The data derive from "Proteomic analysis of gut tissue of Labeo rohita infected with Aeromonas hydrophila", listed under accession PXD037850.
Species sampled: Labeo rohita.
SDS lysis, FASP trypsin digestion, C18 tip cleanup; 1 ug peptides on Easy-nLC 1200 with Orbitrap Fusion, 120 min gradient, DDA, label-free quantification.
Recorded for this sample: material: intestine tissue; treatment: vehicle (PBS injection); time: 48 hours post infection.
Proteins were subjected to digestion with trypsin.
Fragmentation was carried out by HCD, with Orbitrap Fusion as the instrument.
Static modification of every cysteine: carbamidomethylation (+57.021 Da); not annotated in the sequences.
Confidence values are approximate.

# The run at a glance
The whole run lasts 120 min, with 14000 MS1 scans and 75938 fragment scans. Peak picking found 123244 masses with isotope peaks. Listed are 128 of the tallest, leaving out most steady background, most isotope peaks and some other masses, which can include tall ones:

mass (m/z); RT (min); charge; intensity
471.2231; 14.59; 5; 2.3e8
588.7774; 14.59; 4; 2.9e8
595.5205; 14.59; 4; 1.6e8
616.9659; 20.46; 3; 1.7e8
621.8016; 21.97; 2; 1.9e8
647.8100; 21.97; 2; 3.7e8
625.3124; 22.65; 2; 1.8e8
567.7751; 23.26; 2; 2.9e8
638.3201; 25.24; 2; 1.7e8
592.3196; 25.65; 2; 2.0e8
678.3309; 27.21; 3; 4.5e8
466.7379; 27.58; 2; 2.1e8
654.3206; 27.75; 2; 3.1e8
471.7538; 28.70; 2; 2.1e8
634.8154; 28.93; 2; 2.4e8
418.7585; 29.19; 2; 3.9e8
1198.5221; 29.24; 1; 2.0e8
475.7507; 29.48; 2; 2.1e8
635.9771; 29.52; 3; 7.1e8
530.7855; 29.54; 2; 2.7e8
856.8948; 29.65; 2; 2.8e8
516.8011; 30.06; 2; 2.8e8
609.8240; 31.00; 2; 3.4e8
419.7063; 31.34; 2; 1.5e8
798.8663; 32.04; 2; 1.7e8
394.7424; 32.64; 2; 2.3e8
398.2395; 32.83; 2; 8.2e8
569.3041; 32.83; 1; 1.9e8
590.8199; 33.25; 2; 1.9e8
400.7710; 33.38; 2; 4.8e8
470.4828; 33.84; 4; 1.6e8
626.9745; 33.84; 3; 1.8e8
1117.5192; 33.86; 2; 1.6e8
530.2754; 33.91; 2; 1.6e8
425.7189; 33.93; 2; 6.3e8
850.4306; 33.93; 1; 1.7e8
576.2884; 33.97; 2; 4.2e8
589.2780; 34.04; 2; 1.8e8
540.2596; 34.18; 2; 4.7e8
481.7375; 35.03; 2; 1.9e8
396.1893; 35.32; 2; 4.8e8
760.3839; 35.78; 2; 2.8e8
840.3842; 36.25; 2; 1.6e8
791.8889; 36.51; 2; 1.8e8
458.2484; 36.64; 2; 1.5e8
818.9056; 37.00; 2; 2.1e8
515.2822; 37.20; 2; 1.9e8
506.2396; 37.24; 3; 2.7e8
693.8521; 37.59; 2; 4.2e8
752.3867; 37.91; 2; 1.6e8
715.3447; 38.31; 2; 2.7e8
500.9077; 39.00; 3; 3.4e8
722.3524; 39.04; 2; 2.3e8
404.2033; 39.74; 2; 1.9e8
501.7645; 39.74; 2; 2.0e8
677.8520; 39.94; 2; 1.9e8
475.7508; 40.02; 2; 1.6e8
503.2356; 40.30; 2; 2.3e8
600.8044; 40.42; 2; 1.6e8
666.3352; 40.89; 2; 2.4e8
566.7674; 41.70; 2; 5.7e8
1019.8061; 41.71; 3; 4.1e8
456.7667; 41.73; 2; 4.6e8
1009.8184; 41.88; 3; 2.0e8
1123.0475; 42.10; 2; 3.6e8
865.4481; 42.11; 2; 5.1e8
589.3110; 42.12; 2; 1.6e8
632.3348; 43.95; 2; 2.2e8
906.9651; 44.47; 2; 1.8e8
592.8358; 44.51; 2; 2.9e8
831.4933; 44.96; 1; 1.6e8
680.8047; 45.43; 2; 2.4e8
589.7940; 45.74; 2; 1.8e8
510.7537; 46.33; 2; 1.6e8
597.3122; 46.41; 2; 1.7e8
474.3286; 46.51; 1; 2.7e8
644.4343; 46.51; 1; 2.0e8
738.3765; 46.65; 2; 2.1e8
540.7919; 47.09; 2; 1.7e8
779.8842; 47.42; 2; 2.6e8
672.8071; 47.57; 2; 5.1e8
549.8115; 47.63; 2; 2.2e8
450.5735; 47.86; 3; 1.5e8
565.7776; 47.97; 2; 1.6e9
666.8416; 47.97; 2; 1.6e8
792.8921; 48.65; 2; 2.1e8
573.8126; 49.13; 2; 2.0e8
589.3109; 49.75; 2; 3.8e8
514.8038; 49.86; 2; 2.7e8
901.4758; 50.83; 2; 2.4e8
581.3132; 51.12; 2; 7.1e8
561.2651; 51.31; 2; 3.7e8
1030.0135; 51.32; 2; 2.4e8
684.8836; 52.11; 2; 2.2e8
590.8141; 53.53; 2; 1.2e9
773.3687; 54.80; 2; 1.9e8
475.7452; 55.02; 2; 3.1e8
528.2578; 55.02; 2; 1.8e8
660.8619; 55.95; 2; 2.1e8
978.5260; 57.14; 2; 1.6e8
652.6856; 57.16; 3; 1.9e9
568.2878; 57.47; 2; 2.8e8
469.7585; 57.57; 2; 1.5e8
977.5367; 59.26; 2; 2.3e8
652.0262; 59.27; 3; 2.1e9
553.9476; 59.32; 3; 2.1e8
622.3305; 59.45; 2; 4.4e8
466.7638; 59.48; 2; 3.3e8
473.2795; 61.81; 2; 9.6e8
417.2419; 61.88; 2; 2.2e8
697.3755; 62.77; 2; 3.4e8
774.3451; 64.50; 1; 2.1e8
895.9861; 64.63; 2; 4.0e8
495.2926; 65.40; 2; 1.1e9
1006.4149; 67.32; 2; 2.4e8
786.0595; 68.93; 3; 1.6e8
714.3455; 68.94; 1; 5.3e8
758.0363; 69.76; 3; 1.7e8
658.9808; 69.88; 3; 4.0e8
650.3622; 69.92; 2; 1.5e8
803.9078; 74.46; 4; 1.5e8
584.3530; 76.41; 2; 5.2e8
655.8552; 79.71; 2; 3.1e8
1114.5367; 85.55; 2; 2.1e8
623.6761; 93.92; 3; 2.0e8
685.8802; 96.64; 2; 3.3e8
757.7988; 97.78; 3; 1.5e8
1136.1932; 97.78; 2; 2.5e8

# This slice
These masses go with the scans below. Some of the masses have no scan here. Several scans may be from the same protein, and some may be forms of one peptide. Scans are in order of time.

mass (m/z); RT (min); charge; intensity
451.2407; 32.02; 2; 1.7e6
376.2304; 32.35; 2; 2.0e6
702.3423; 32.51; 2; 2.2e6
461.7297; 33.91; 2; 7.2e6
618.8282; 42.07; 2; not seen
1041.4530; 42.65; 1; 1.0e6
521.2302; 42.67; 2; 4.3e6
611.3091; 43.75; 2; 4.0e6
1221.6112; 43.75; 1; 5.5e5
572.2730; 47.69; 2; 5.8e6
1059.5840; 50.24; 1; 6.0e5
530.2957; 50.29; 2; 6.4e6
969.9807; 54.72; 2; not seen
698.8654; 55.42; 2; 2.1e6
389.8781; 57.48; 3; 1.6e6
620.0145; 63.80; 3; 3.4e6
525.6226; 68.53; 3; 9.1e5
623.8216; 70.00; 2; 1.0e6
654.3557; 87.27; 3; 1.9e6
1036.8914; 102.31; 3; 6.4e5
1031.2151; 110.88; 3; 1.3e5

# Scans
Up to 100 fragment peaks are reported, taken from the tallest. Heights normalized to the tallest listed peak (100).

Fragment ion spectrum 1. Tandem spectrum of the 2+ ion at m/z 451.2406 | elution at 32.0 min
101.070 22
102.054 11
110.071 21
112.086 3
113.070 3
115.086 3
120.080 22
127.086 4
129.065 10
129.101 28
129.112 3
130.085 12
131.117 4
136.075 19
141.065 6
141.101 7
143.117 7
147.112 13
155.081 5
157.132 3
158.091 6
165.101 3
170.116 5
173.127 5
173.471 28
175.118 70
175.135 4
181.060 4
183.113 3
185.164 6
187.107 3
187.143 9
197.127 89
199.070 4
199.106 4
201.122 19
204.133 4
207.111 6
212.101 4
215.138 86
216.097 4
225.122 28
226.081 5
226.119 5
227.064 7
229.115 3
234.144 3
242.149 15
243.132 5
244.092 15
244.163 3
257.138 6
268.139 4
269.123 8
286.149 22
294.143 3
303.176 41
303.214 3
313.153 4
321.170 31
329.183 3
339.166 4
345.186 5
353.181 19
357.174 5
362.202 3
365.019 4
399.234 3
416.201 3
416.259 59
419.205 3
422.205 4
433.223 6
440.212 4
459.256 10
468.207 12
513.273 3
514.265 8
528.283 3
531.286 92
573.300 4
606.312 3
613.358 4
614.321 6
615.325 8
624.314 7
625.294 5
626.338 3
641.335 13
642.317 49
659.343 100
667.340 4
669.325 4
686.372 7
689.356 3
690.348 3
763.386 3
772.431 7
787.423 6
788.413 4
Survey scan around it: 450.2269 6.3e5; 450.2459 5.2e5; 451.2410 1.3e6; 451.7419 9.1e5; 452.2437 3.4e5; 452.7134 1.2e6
Suggested sequence: ELQDLQR
P(correct): 0.99
Protein: E2 ubiquitin-conjugating enzyme (ROHU_001258, A0A498NV99)
Peak labels: immonium Q = 101.070, a1 = 102.054, immonium R-NH3 = 112.086, immonium R = 129.112, y1-NH3 = 158.091, y1 = 175.118, internal DL-CO = 201.122, a2 = 215.138, internal QD-CO = 216.097, b2-H2O = 225.122, internal DL = 229.115, internal LQ = 242.149, b2 = 243.132, internal QD = 244.092, y4-H2O^2+ = 257.138, y2-NH3 = 286.149, y2 = 303.176, y5-H2O^2+ = 321.170, b3-H2O = 353.181, internal LQD = 357.174, y3-NH3 = 399.234, y3 = 416.259, b4-H2O = 468.207, y4-H2O = 513.273, y4 = 531.286, y5-H2O = 641.335, y5-NH3 = 642.317, y5 = 659.343, y6 = 772.431

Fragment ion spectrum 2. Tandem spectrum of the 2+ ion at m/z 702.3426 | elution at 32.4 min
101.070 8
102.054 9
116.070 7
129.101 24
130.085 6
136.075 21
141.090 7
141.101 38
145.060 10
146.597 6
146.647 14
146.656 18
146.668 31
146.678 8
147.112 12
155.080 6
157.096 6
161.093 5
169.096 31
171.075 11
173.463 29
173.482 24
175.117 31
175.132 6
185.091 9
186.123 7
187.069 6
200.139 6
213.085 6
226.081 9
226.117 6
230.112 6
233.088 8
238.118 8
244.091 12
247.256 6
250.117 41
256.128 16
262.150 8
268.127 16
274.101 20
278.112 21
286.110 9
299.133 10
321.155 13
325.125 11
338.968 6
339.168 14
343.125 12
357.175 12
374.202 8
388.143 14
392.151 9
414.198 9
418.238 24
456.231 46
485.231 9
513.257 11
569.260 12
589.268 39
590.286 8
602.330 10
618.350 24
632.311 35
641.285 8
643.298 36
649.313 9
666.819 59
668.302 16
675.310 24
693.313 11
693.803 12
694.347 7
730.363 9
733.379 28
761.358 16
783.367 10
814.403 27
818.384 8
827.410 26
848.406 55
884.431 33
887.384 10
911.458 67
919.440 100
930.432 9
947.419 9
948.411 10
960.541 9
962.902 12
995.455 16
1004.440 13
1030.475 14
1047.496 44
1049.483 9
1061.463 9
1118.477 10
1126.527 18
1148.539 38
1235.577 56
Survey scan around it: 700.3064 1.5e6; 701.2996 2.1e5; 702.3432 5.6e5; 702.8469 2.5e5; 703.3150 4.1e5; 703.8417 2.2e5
Suggested sequence: APSTQADDTVSGVR
P(correct): 0.99
Protein: Adenylate kinase 2, mitochondrial (AK2, A0A498LIT6)
Peak labels: immonium Q = 101.070, a2 = 141.101, b2 = 169.096, y1 = 175.117, b3-H2O = 238.118, b3 = 256.128, b4-H2O = 339.168, b4 = 357.175, internal PSTQ = 414.198, y4 = 418.238, b5 = 485.231, y6 = 618.350, y13^2+ = 666.819, y7 = 733.379, y8 = 848.406, y9 = 919.440, y10-NH3 = 1030.475, y10 = 1047.496, y11 = 1148.539, y12 = 1235.577

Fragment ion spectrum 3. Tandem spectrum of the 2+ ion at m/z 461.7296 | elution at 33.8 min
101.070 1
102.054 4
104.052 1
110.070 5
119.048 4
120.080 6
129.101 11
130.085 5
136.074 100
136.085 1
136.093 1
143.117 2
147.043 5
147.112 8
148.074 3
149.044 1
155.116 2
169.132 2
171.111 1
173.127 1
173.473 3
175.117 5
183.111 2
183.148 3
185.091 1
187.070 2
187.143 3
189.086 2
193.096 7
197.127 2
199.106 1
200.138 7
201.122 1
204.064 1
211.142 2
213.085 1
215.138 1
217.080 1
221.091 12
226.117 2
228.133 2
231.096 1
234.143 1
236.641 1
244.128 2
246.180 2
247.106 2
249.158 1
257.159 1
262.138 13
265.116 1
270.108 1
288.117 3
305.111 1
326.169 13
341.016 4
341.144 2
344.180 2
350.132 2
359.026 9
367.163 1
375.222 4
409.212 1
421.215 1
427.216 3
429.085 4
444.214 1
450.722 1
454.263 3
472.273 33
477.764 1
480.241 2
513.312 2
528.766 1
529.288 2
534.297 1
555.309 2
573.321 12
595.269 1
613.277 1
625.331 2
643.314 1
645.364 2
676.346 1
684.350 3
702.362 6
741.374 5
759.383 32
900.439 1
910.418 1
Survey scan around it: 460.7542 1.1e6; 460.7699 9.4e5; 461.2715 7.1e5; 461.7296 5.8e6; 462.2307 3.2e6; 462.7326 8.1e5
Suggested sequence: YGETPLDK
P(correct): 0.99
Protein: Scaffold protein ILK (ROHU_020285, A0A498NCG3)
Peak labels: immonium E = 102.054, y1-H2O = 129.101, y1-NH3 = 130.085, immonium Y = 136.074, y1 = 147.112, internal TP-CO = 171.111, internal PL-CO = 183.148, internal GE = 187.070, a2 = 193.096, internal TP = 199.106, internal PL = 211.142, internal ET-H2O = 213.085, b2 = 221.091, internal ET = 231.096, y4^2+ = 236.641, y2-H2O = 244.128, y2 = 262.138, internal GET-H2O = 270.108, internal GET = 288.117, internal PLD = 326.169, b3 = 350.132, y3 = 375.222, internal TPLD = 427.216, y4-H2O = 454.263, y4 = 472.273, y5-H2O = 555.309, y5 = 573.321, y6-H2O = 684.350, y6 = 702.362, y7-H2O = 741.374, y7 = 759.383

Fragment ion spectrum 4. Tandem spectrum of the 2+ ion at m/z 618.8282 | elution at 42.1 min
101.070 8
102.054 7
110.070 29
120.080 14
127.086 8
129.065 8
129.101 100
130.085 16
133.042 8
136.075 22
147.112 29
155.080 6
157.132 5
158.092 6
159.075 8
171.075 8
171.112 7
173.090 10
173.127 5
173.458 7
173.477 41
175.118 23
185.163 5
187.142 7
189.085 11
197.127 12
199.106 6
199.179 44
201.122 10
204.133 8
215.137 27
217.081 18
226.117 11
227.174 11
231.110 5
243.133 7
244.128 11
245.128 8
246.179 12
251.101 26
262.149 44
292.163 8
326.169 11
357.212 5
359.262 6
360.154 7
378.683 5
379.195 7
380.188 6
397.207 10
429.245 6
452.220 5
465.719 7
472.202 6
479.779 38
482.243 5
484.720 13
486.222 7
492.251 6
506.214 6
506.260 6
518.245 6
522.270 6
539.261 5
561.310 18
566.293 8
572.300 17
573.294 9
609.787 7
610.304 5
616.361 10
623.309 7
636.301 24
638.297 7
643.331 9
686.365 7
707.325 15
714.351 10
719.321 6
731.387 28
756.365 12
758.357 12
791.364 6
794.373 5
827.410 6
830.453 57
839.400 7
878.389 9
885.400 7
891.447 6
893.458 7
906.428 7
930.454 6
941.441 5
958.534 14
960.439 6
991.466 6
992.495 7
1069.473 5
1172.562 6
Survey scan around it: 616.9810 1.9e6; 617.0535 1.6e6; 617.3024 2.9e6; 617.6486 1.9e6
Suggested sequence: DYKVDQEIVK
P(correct): 0.99
Protein: NADH dehydrogenase [ubiquinone] 1 beta subcomplex subunit 10 (H4Q32_010471, A0ABQ8MUR4)
Peak labels: immonium Q = 101.070, immonium E = 102.054, y1-H2O = 129.101, y1-NH3 = 130.085, immonium Y = 136.075, y1 = 147.112, y2 = 246.179, a2 = 251.101, y3 = 359.262, a3 = 379.195, internal VDQE = 472.202, y8^2+ = 479.779, b4 = 506.260, y9^2+ = 561.310, parent-NH3^2+ = 610.304, y5 = 616.361, y6 = 731.387, y7 = 830.453, b7 = 878.389, b8 = 991.466

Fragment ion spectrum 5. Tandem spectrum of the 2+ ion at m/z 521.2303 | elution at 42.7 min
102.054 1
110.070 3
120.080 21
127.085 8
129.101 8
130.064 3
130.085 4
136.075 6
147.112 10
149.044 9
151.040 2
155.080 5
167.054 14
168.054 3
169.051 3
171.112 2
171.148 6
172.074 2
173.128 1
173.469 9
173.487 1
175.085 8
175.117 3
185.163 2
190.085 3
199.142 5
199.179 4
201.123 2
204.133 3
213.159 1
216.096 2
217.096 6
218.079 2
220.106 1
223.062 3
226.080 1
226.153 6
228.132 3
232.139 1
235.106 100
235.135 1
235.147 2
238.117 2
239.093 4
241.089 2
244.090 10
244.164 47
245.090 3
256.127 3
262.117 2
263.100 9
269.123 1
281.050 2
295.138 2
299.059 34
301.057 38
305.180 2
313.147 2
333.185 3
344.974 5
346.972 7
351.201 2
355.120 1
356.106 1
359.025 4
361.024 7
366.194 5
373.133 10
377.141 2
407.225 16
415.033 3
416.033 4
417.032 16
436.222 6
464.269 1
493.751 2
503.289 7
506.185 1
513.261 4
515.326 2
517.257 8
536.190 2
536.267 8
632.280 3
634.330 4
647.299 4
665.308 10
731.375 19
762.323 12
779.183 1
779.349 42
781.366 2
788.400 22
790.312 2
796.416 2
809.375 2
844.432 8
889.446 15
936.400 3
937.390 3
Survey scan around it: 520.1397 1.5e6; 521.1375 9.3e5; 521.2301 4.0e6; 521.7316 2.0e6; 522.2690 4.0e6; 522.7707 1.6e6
Suggested sequence: DFNEEYPK
P(correct): 0.99
Protein: Scaffold protein ILK (ROHU_020285, A0A498NCG3)
Peak labels: immonium E = 102.054, immonium F = 120.080, y1-H2O = 129.101, y1-NH3 = 130.085, immonium Y = 136.075, y1 = 147.112, internal NE-CO = 216.096, internal NE-H2O = 226.080, y2-H2O = 226.153, a2 = 235.106, internal NE = 244.090, y2 = 244.164, b2-H2O = 245.090, internal FN = 262.117, b2 = 263.100, internal NEE-H2O = 355.120, internal NEE = 373.133, b3 = 377.141, y3 = 407.225, b4 = 506.185, internal NEEY = 536.190, y4 = 536.267, y5-H2O = 647.299, y5 = 665.308, y6-NH3 = 762.323, y6 = 779.349

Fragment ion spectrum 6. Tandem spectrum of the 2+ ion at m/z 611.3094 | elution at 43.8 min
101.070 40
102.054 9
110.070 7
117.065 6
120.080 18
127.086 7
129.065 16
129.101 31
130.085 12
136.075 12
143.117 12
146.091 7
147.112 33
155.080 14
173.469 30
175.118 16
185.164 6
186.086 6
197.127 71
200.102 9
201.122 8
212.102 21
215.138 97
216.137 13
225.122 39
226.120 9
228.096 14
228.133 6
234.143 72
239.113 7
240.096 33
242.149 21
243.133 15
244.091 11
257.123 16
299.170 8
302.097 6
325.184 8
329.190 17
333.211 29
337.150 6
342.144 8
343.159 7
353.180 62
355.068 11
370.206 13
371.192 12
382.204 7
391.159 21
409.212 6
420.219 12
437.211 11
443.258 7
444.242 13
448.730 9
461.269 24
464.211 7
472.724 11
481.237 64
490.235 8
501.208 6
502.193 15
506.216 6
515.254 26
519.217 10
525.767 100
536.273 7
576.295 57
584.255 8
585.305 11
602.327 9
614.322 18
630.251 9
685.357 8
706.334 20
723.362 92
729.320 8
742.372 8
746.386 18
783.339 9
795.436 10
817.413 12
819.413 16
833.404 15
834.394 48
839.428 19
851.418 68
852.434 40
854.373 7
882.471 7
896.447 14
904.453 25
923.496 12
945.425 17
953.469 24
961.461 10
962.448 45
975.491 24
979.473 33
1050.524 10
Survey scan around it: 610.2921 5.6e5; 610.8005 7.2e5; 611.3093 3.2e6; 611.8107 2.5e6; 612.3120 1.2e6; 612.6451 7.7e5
Suggested sequence: ELQQFDQVSK
P(correct): 0.99
Protein: NADH dehydrogenase [ubiquinone] 1 beta subcomplex subunit 10 (H4Q32_010471, A0ABQ8MUR4)
Peak labels: immonium Q = 101.070, a1 = 102.054, immonium F = 120.080, y1-H2O = 129.101, y1-NH3 = 130.085, y1 = 147.112, a2 = 215.138, b2-H2O = 225.122, internal QV = 228.133, y2 = 234.143, internal LQ = 242.149, b2 = 243.133, internal DQ = 244.091, internal QQ = 257.123, y3 = 333.211, internal DQV = 343.159, b3-H2O = 353.180, internal LQQ = 370.206, b3 = 371.192, internal QFD = 391.159, y4-H2O = 443.258, y4-NH3 = 444.242, y4 = 461.269, b4-H2O = 481.237, internal QQFD = 519.217, y5 = 576.295, y6-NH3 = 706.334, y6 = 723.362, y7-H2O = 833.404, y7-NH3 = 834.394, y7 = 851.418, y8-H2O = 961.461, y8-NH3 = 962.448, y8 = 979.473
Probable co-eluting peptide: GLPGGPGAVGEPGR, charge 2, m/z 610.82; its peaks: y1 = 175.118, b4 = 325.184, y3 = 329.190, b5 = 382.204, y5 = 515.254, y6 = 614.322, y7 = 685.357, y9 = 839.428, y10 = 896.447, y11 = 953.469, y12 = 1050.524

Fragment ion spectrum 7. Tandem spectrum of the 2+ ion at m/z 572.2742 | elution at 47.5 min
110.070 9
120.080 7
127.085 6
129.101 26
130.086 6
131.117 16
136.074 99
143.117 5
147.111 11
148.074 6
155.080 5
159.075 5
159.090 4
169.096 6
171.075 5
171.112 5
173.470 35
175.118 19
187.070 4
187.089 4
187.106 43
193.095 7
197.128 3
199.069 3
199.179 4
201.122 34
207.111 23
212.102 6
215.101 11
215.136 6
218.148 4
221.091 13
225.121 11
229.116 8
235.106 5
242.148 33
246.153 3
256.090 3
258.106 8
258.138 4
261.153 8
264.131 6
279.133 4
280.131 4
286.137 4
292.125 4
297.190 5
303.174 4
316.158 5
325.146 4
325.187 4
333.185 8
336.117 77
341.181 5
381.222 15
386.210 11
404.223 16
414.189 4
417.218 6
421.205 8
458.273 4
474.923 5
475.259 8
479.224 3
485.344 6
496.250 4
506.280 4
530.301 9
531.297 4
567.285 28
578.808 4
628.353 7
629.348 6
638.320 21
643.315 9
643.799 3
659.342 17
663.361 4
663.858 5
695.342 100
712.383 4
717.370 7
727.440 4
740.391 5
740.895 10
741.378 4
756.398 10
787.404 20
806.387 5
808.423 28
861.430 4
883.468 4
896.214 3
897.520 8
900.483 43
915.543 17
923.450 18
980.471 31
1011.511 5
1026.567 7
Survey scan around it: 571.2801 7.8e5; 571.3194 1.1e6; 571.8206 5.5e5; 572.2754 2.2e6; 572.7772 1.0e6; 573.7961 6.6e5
Suggested sequence: YGDLGAYASAR
P(correct): 0.99
Protein: NADH dehydrogenase [ubiquinone] 1 beta subcomplex subunit 10 (H4Q32_010471, A0ABQ8MUR4)
Peak labels: immonium Y = 136.074, internal LG-CO = 143.117, internal AS = 159.075, internal LG = 171.112, y1 = 175.118, a2 = 193.095, internal DL-CO = 201.122, internal AY-CO = 207.111, b2 = 221.091, internal DL = 229.116, internal AY = 235.106, y2 = 246.153, internal GDL = 286.137, internal GAY = 292.125, y3-NH3 = 316.158, y3 = 333.185, b3 = 336.117, y4-H2O = 386.210, y4 = 404.223, y5 = 567.285, y6 = 638.320, y7 = 695.342, y8 = 808.423, y9 = 923.450, y10 = 980.471
Probable co-eluting peptide: LQLQELNQR, charge 2, m/z 571.32; its peaks: b2 = 242.148, y2 = 303.174, y3 = 417.218, y4 = 530.301, y5 = 659.342, y6 = 787.404, y7 = 900.483

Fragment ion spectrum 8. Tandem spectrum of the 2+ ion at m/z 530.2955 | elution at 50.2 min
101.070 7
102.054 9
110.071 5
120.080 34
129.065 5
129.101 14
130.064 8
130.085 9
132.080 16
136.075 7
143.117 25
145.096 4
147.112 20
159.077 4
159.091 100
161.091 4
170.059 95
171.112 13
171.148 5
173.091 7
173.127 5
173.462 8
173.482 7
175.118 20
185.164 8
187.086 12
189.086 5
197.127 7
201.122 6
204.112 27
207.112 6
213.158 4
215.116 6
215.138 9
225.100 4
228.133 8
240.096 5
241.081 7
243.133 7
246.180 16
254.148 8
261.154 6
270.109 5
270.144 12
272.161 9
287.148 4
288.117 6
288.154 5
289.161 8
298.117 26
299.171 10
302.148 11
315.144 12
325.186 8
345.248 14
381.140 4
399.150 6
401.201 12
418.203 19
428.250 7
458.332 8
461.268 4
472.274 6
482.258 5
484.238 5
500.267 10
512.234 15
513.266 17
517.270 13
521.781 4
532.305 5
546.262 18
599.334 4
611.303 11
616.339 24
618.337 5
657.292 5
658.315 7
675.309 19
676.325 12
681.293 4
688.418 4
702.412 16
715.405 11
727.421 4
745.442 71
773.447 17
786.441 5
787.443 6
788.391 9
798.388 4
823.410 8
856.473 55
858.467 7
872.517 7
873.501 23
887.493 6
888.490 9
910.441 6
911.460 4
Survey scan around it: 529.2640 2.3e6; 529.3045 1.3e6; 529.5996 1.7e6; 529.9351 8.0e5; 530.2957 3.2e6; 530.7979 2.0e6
Suggested sequence: WQGTEIVVK
P(correct): 0.99
Protein: Scaffold protein ILK (ROHU_020285, A0A498NCG3)
Peak labels: immonium Q = 101.070, immonium E = 102.054, y1-H2O = 129.101, y1-NH3 = 130.085, y1 = 147.112, immonium W = 159.091, y2 = 246.180, internal GTE-H2O = 270.109, a2 = 287.148, internal GTE = 288.117, b2-NH3 = 298.117, b2 = 315.144, y3 = 345.248, internal GTEI = 401.201, y8-H2O^2+ = 428.250, y4 = 458.332, parent-NH3^2+ = 521.781, y6 = 688.418, y7 = 745.442, y8-NH3 = 856.473, y8 = 873.501
Probable co-eluting peptide: VAQLEEQLEQENR, charge 3, m/z 529.27; its peaks: b2 = 171.112, y1 = 175.118, y2 = 289.161, b3 = 299.171, y3 = 418.203, y4 = 546.262, y6 = 788.391

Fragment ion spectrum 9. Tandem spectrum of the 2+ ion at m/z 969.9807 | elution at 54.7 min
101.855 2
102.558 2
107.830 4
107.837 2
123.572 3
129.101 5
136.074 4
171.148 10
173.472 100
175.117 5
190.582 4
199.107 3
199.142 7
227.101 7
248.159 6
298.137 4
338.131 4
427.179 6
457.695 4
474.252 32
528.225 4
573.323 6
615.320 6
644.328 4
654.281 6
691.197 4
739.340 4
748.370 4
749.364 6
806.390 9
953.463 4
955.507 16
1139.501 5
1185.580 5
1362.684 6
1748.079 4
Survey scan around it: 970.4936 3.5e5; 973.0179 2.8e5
Suggested sequence: VVEPEAETEPDAVVPETK
P(correct): 0.90
Protein: Soluble lamin-associated protein of 75 kDa (H4Q32_019563, A0ABQ8LNE9)
Peak labels: y1-H2O = 129.101, a2 = 171.148, b2 = 199.142, y2 = 248.159, internal PEA = 298.137, internal EPEA = 427.179, y4 = 474.252, internal PEAET = 528.225, y5 = 573.323, y14-NH3^2+ = 749.364, y15^2+ = 806.390, y9 = 955.507, y11 = 1185.580

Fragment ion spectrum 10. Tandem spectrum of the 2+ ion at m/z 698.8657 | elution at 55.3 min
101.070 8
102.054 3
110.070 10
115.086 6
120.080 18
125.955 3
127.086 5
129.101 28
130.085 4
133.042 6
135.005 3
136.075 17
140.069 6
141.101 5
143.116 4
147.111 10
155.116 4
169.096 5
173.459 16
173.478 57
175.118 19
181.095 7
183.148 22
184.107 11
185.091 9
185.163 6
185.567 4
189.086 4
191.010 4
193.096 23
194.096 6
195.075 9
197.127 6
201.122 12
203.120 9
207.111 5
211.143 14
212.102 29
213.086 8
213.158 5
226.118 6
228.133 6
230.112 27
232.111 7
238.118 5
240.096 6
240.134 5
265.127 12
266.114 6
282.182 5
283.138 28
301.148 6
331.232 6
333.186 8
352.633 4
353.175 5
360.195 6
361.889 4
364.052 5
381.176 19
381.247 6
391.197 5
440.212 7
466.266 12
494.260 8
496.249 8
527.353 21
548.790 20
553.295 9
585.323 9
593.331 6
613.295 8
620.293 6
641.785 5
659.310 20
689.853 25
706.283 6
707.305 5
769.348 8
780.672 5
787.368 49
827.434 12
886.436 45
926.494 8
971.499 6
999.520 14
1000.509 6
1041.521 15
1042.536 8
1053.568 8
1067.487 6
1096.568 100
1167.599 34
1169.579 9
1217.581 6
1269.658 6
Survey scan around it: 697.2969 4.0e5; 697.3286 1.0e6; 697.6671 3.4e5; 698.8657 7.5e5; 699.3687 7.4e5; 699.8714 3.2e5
Suggested sequence: QTAPLVQYYSAR
P(correct): 0.99
Protein: Adenylate kinase 2, mitochondrial (AK2, A0A498LIT6)
Peak labels: a1 = 101.070, immonium Y = 136.075, internal AP-CO = 141.101, internal AP = 169.096, y1 = 175.118, internal PL-CO = 183.148, internal LV-CO = 185.163, internal PL = 211.143, b2-H2O = 212.102, b2-NH3 = 213.086, internal LV = 213.158, internal VQ = 228.133, b2 = 230.112, internal APL = 282.182, b3-H2O = 283.138, b3 = 301.148, y3 = 333.186, b4-NH3 = 381.176, internal APLV = 381.247, internal VQY = 391.197, b5-NH3 = 494.260, y4 = 496.249, y9^2+ = 548.790, b6-NH3 = 593.331, y5 = 659.310, parent-H2O^2+ = 689.853, y6 = 787.368, y7 = 886.436, y8 = 999.520, y9 = 1096.568, y10 = 1167.599

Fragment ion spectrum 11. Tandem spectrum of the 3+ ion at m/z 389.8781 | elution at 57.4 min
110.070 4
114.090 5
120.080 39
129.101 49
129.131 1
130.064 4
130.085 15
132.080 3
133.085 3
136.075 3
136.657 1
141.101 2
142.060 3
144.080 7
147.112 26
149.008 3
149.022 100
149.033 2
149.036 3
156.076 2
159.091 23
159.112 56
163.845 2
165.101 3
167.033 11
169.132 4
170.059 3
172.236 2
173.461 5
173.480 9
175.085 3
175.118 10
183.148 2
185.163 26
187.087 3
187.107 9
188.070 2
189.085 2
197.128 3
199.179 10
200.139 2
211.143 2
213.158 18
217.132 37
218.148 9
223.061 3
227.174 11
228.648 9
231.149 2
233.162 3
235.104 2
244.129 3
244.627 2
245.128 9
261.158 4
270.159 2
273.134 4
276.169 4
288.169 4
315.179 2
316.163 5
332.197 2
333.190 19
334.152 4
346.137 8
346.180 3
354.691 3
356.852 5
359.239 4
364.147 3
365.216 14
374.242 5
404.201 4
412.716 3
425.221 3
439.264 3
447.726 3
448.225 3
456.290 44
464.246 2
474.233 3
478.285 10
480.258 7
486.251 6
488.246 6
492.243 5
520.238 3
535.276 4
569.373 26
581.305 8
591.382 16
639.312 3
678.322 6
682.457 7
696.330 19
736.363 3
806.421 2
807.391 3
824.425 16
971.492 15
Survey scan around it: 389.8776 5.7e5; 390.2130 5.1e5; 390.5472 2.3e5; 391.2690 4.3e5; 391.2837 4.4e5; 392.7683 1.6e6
Suggested sequence: VPFKDTFWK
P(correct): 0.99
Protein: Scaffold protein ILK (ROHU_020285, A0A498NCG3)
Peak labels: immonium F = 120.080, y1-H2O = 129.101, y1-NH3 = 130.085, y1 = 147.112, immonium W = 159.091, a2 = 169.132, b2 = 197.128, y2-H2O = 315.179, y2-NH3 = 316.163, y2 = 333.190, internal DTF-H2O = 346.137, y8^3+ = 356.852, internal DTF = 364.147, y6-NH3^2+ = 404.201, y6^2+ = 412.716, y3 = 480.258, y7^2+ = 486.251, internal PFKD = 488.246, internal FKDT = 492.243, y4 = 581.305, y5-H2O = 678.322, y5 = 696.330, internal PFKDTF = 736.363, y6-H2O = 806.421, y6-NH3 = 807.391, y6 = 824.425, y7 = 971.492

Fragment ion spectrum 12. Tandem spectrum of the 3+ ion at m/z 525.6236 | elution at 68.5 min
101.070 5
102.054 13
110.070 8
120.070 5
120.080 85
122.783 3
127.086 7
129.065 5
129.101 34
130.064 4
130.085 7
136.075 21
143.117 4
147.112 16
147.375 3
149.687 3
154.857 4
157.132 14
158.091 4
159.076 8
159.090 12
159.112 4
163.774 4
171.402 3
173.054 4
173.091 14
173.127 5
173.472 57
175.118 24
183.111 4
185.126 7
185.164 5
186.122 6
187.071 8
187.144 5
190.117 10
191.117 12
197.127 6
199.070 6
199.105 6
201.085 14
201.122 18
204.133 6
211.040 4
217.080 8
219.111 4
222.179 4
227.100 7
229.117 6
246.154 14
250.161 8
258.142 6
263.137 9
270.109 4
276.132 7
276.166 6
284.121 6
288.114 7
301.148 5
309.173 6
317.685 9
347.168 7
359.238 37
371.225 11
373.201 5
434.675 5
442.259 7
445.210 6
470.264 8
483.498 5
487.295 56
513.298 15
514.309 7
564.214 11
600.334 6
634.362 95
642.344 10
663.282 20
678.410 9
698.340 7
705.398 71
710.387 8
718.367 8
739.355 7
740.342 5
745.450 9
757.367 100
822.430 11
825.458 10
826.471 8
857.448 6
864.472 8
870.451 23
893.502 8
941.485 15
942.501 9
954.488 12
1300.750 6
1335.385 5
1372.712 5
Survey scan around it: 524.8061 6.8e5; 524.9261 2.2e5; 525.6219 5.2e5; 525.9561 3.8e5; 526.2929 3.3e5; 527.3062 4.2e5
Suggested sequence: KLEAAEDIAFQLAR
P(correct): 0.99
Protein: Prohibitin (ROHU_029254, A0A498LX35)
Peak labels: immonium Q = 101.070, immonium E = 102.054, immonium F = 120.080, internal IA-CO = 157.132, y1-NH3 = 158.091, internal EA-CO = 173.091, y1 = 175.118, internal IA = 185.126, internal AF-CO = 191.117, internal EA = 201.085, internal DI-CO = 201.122, internal AF = 219.111, internal DI = 229.117, y2 = 246.154, internal FQ = 276.132, y5-NH3^2+ = 309.173, y5^2+ = 317.685, internal AFQ = 347.168, y3 = 359.238, b3 = 371.225, b4 = 442.259, y4-NH3 = 470.264, y4 = 487.295, b5 = 513.298, y5 = 634.362, b6 = 642.344, y6 = 705.398, b7-H2O = 739.355, b7-NH3 = 740.342, b7 = 757.367, b8 = 870.451, b9 = 941.485

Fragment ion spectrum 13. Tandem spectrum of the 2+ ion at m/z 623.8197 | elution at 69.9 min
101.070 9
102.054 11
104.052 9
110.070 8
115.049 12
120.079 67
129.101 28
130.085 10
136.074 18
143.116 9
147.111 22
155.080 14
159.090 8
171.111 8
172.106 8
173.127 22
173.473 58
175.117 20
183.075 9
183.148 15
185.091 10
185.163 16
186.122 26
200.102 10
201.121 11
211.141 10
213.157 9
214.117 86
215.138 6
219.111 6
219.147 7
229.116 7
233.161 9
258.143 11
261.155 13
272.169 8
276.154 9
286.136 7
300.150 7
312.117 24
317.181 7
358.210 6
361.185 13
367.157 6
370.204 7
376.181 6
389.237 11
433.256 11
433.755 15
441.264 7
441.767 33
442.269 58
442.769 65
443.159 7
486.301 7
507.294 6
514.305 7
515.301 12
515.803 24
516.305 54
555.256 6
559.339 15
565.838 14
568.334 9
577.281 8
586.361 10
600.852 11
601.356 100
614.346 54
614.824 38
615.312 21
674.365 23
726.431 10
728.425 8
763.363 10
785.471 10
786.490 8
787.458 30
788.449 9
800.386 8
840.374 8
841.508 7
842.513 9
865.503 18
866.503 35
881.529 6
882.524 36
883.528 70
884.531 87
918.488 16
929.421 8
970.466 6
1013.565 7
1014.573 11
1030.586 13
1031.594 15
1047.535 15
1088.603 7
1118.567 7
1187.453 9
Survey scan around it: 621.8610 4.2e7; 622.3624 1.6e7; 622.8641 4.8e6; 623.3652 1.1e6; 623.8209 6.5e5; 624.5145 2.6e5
Suggested sequence: QAEMLDGLLEK
P(correct): 0.99
Protein: Adenylate kinase 2, mitochondrial (AK2, A0A498LIT6)
Peak labels: a1 = 101.070, immonium E = 102.054, immonium M = 104.052, y1-H2O = 129.101, y1-NH3 = 130.085, y1 = 147.111, a2 = 172.106, b2-NH3 = 183.075, b2 = 200.102, y2-H2O = 258.143, y2 = 276.154, b3-NH3 = 312.117, y3 = 389.237, b4-NH3 = 443.159, b5-H2O = 555.256, y5 = 559.339, y6 = 674.365, y7 = 787.458, y8 = 918.488, y9 = 1047.535, y10 = 1118.567

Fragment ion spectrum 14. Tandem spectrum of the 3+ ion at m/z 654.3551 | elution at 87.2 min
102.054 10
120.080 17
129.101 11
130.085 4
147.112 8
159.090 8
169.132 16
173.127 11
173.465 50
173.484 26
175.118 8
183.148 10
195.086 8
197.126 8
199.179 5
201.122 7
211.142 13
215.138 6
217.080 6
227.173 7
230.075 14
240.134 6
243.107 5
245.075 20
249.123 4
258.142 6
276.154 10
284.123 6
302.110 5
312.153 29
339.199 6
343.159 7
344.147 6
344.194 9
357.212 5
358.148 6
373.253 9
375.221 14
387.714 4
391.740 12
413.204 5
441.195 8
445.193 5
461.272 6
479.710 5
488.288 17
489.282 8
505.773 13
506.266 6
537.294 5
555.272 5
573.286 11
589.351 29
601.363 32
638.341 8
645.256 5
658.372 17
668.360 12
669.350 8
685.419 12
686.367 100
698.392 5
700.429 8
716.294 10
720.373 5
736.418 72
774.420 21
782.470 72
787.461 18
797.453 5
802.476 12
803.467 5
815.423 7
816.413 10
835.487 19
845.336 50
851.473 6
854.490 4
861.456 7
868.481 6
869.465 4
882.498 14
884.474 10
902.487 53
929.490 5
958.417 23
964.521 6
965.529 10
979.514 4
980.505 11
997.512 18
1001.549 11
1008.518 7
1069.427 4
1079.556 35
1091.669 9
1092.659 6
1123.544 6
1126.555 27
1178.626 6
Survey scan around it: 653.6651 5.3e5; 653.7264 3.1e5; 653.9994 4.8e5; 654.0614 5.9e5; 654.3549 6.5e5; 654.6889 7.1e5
Suggested sequence: KIDSELPVDEVFTIVEK
P(correct): 0.99
Protein: Adenylate kinase isoenzyme 1 (AK1, A0A498LXQ7)
Peak labels: immonium E = 102.054, immonium F = 120.080, y1-H2O = 129.101, y1-NH3 = 130.085, y1 = 147.112, y2-H2O = 258.142, y2 = 276.154, internal PVD = 312.153, b3-H2O = 339.199, b3 = 357.212, y3 = 375.221, internal PVDE = 441.195, internal IDSE = 445.193, internal VFTI = 461.272, b5-H2O = 555.272, b5 = 573.286, y5 = 589.351, y11^2+ = 638.341, a6 = 658.372, b6-H2O = 668.360, b6 = 686.367, y6 = 736.418, y7 = 835.487, y8 = 964.521, b9 = 997.512, y9 = 1079.556, b10 = 1126.555, y10 = 1178.626
Probable co-eluting peptide: GHYTEGAELVDSVLDVVR, charge 3, m/z 653.67; its peaks: y1 = 175.118, b2 = 195.086, b3 = 358.148, y3 = 373.253, y5 = 601.363, b6 = 645.256, y6 = 700.429, b7 = 716.294, y7 = 787.461, b8 = 845.336, y8 = 902.487, b9 = 958.417, y9 = 1001.549

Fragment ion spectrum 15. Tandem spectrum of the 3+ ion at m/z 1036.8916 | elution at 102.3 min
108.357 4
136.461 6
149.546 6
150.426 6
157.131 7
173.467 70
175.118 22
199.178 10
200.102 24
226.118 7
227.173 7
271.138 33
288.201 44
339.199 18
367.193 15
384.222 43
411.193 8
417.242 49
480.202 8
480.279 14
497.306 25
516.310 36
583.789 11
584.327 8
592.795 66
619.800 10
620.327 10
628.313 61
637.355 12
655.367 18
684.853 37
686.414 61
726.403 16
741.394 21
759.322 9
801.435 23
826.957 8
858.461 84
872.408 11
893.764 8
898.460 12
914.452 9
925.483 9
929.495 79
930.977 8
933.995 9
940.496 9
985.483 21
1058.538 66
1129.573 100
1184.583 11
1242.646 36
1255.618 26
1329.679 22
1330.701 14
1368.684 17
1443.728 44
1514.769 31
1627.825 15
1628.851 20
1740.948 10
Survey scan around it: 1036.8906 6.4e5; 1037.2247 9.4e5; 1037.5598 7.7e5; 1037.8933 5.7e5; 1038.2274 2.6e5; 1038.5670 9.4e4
Suggested sequence: QAAIISAAGDSQAALLIANSLAEAGDGLVELR
P(correct): 0.98
Protein: Prohibitin (ROHU_029254, A0A498LX35)
Peak labels: y1 = 175.118, internal II-CO = 199.178, b2 = 200.102, internal II = 227.173, b3 = 271.138, y2 = 288.201, b4-NH3 = 367.193, b4 = 384.222, y3 = 417.242, b5-NH3 = 480.279, b5 = 497.306, y4 = 516.310, b7-H2O = 637.355, b7 = 655.367, y6 = 686.414, b8 = 726.403, y7 = 801.435, y8 = 858.461, b10 = 898.460, y9 = 929.495, b11 = 985.483, y10 = 1058.538, y11 = 1129.573, b13 = 1184.583, y12 = 1242.646, b14 = 1255.618, y13 = 1329.679, y14 = 1443.728, y15 = 1514.769, y17 = 1740.948

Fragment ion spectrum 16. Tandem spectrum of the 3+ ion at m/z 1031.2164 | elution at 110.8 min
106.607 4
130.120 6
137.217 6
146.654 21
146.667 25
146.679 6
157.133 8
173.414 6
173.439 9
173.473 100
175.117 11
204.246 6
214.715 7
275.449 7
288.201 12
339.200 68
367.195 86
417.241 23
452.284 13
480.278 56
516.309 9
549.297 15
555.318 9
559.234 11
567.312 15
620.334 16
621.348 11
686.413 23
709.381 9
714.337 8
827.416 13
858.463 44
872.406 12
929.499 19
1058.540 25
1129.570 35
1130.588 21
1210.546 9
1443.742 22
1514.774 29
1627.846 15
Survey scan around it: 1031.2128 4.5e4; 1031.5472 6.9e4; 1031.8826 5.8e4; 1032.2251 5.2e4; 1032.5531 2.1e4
Against scan 15, the neutral mass is about 17.03 Da lighter. Recurring here: scan 15's y4, y6, y8, y9, y10, y11, y14 and y15. Moved by the same mass: that scan's b4 to 367.195, b5 to 480.278, b8 to 709.381.
Suggested sequence: (pyro)-QAAIISAAGDSQAALLIANSLAEAGDGLVELR
P(correct): 0.99
Protein: Prohibitin (ROHU_029254, A0A498LX35)
Peak labels: y1 = 175.117, y2 = 288.201, a4 = 339.200, b4 = 367.195, y3 = 417.241, a5 = 452.284, b5 = 480.278, y4 = 516.309, b6-H2O = 549.297, b6 = 567.312, b7-H2O = 620.334, y6 = 686.413, b8 = 709.381, y8 = 858.463, y9 = 929.499, y10 = 1058.540, y11 = 1129.570, y14 = 1443.742, y15 = 1514.774, y16 = 1627.846

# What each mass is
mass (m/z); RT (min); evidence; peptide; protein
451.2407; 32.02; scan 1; ELQDLQR; E2 ubiquitin-conjugating enzyme (A0A498NV99)
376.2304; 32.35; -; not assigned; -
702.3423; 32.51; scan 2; APSTQADDTVSGVR; AK2
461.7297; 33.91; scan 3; YGETPLDK; Scaffold protein ILK (A0A498NCG3)
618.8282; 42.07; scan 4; DYKVDQEIVK; NADH dehydrogenase [ubiquinone] 1 beta subcomplex subunit 10 (A0ABQ8MUR4)
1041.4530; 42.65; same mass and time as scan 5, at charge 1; DFNEEYPK; Scaffold protein ILK (A0A498NCG3)
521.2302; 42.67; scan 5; DFNEEYPK; Scaffold protein ILK (A0A498NCG3)
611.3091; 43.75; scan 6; ELQQFDQVSK; NADH dehydrogenase [ubiquinone] 1 beta subcomplex subunit 10 (A0ABQ8MUR4)
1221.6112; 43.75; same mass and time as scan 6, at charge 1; ELQQFDQVSK; NADH dehydrogenase [ubiquinone] 1 beta subcomplex subunit 10 (A0ABQ8MUR4)
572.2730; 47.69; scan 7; YGDLGAYASAR; NADH dehydrogenase [ubiquinone] 1 beta subcomplex subunit 10 (A0ABQ8MUR4)
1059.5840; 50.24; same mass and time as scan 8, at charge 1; WQGTEIVVK; Scaffold protein ILK (A0A498NCG3)
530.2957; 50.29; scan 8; WQGTEIVVK; Scaffold protein ILK (A0A498NCG3)
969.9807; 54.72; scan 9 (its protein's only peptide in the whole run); VVEPEAETEPDAVVPETK; Soluble lamin-associated protein of 75 kDa (A0ABQ8LNE9) (rests on one peptide)
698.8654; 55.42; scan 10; QTAPLVQYYSAR; AK2
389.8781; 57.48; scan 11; VPFKDTFWK; Scaffold protein ILK (A0A498NCG3)
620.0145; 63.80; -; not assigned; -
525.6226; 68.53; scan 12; KLEAAEDIAFQLAR; Prohibitin (A0A498LX35)
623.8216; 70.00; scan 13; QAEMLDGLLEK; AK2
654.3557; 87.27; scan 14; KIDSELPVDEVFTIVEK; AK1
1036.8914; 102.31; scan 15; QAAIISAAGDSQAALLIANSLAEAGDGLVELR; Prohibitin (A0A498LX35)
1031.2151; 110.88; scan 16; (pyro)-QAAIISAAGDSQAALLIANSLAEAGDGLVELR; Prohibitin (A0A498LX35)

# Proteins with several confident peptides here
- Scans 2, 10 and 13: 3 peptides of Adenylate kinase 2, mitochondrial (AK2, A0A498LIT6). These scans cover residues 2-15, 109-119 and 195-206 of its 241 residues.
- Scans 3, 5, 8 and 11: 4 peptides of Scaffold protein ILK (ROHU_020285, A0A498NCG3). These scans cover residues 195-202, 225-233, 275-283 and 297-304 of its 515 residues.
- Scans 4, 6 and 7: 3 peptides of NADH dehydrogenase [ubiquinone] 1 beta subcomplex subunit 10 (H4Q32_010471, A0ABQ8MUR4). These scans cover residues 96-105, 129-138 and 144-154 of its 171 residues.
- Scans 12, 15 and 16: 2 peptides of Prohibitin (ROHU_029254, A0A498LX35). These scans cover residues 207-252 of its 271 residues.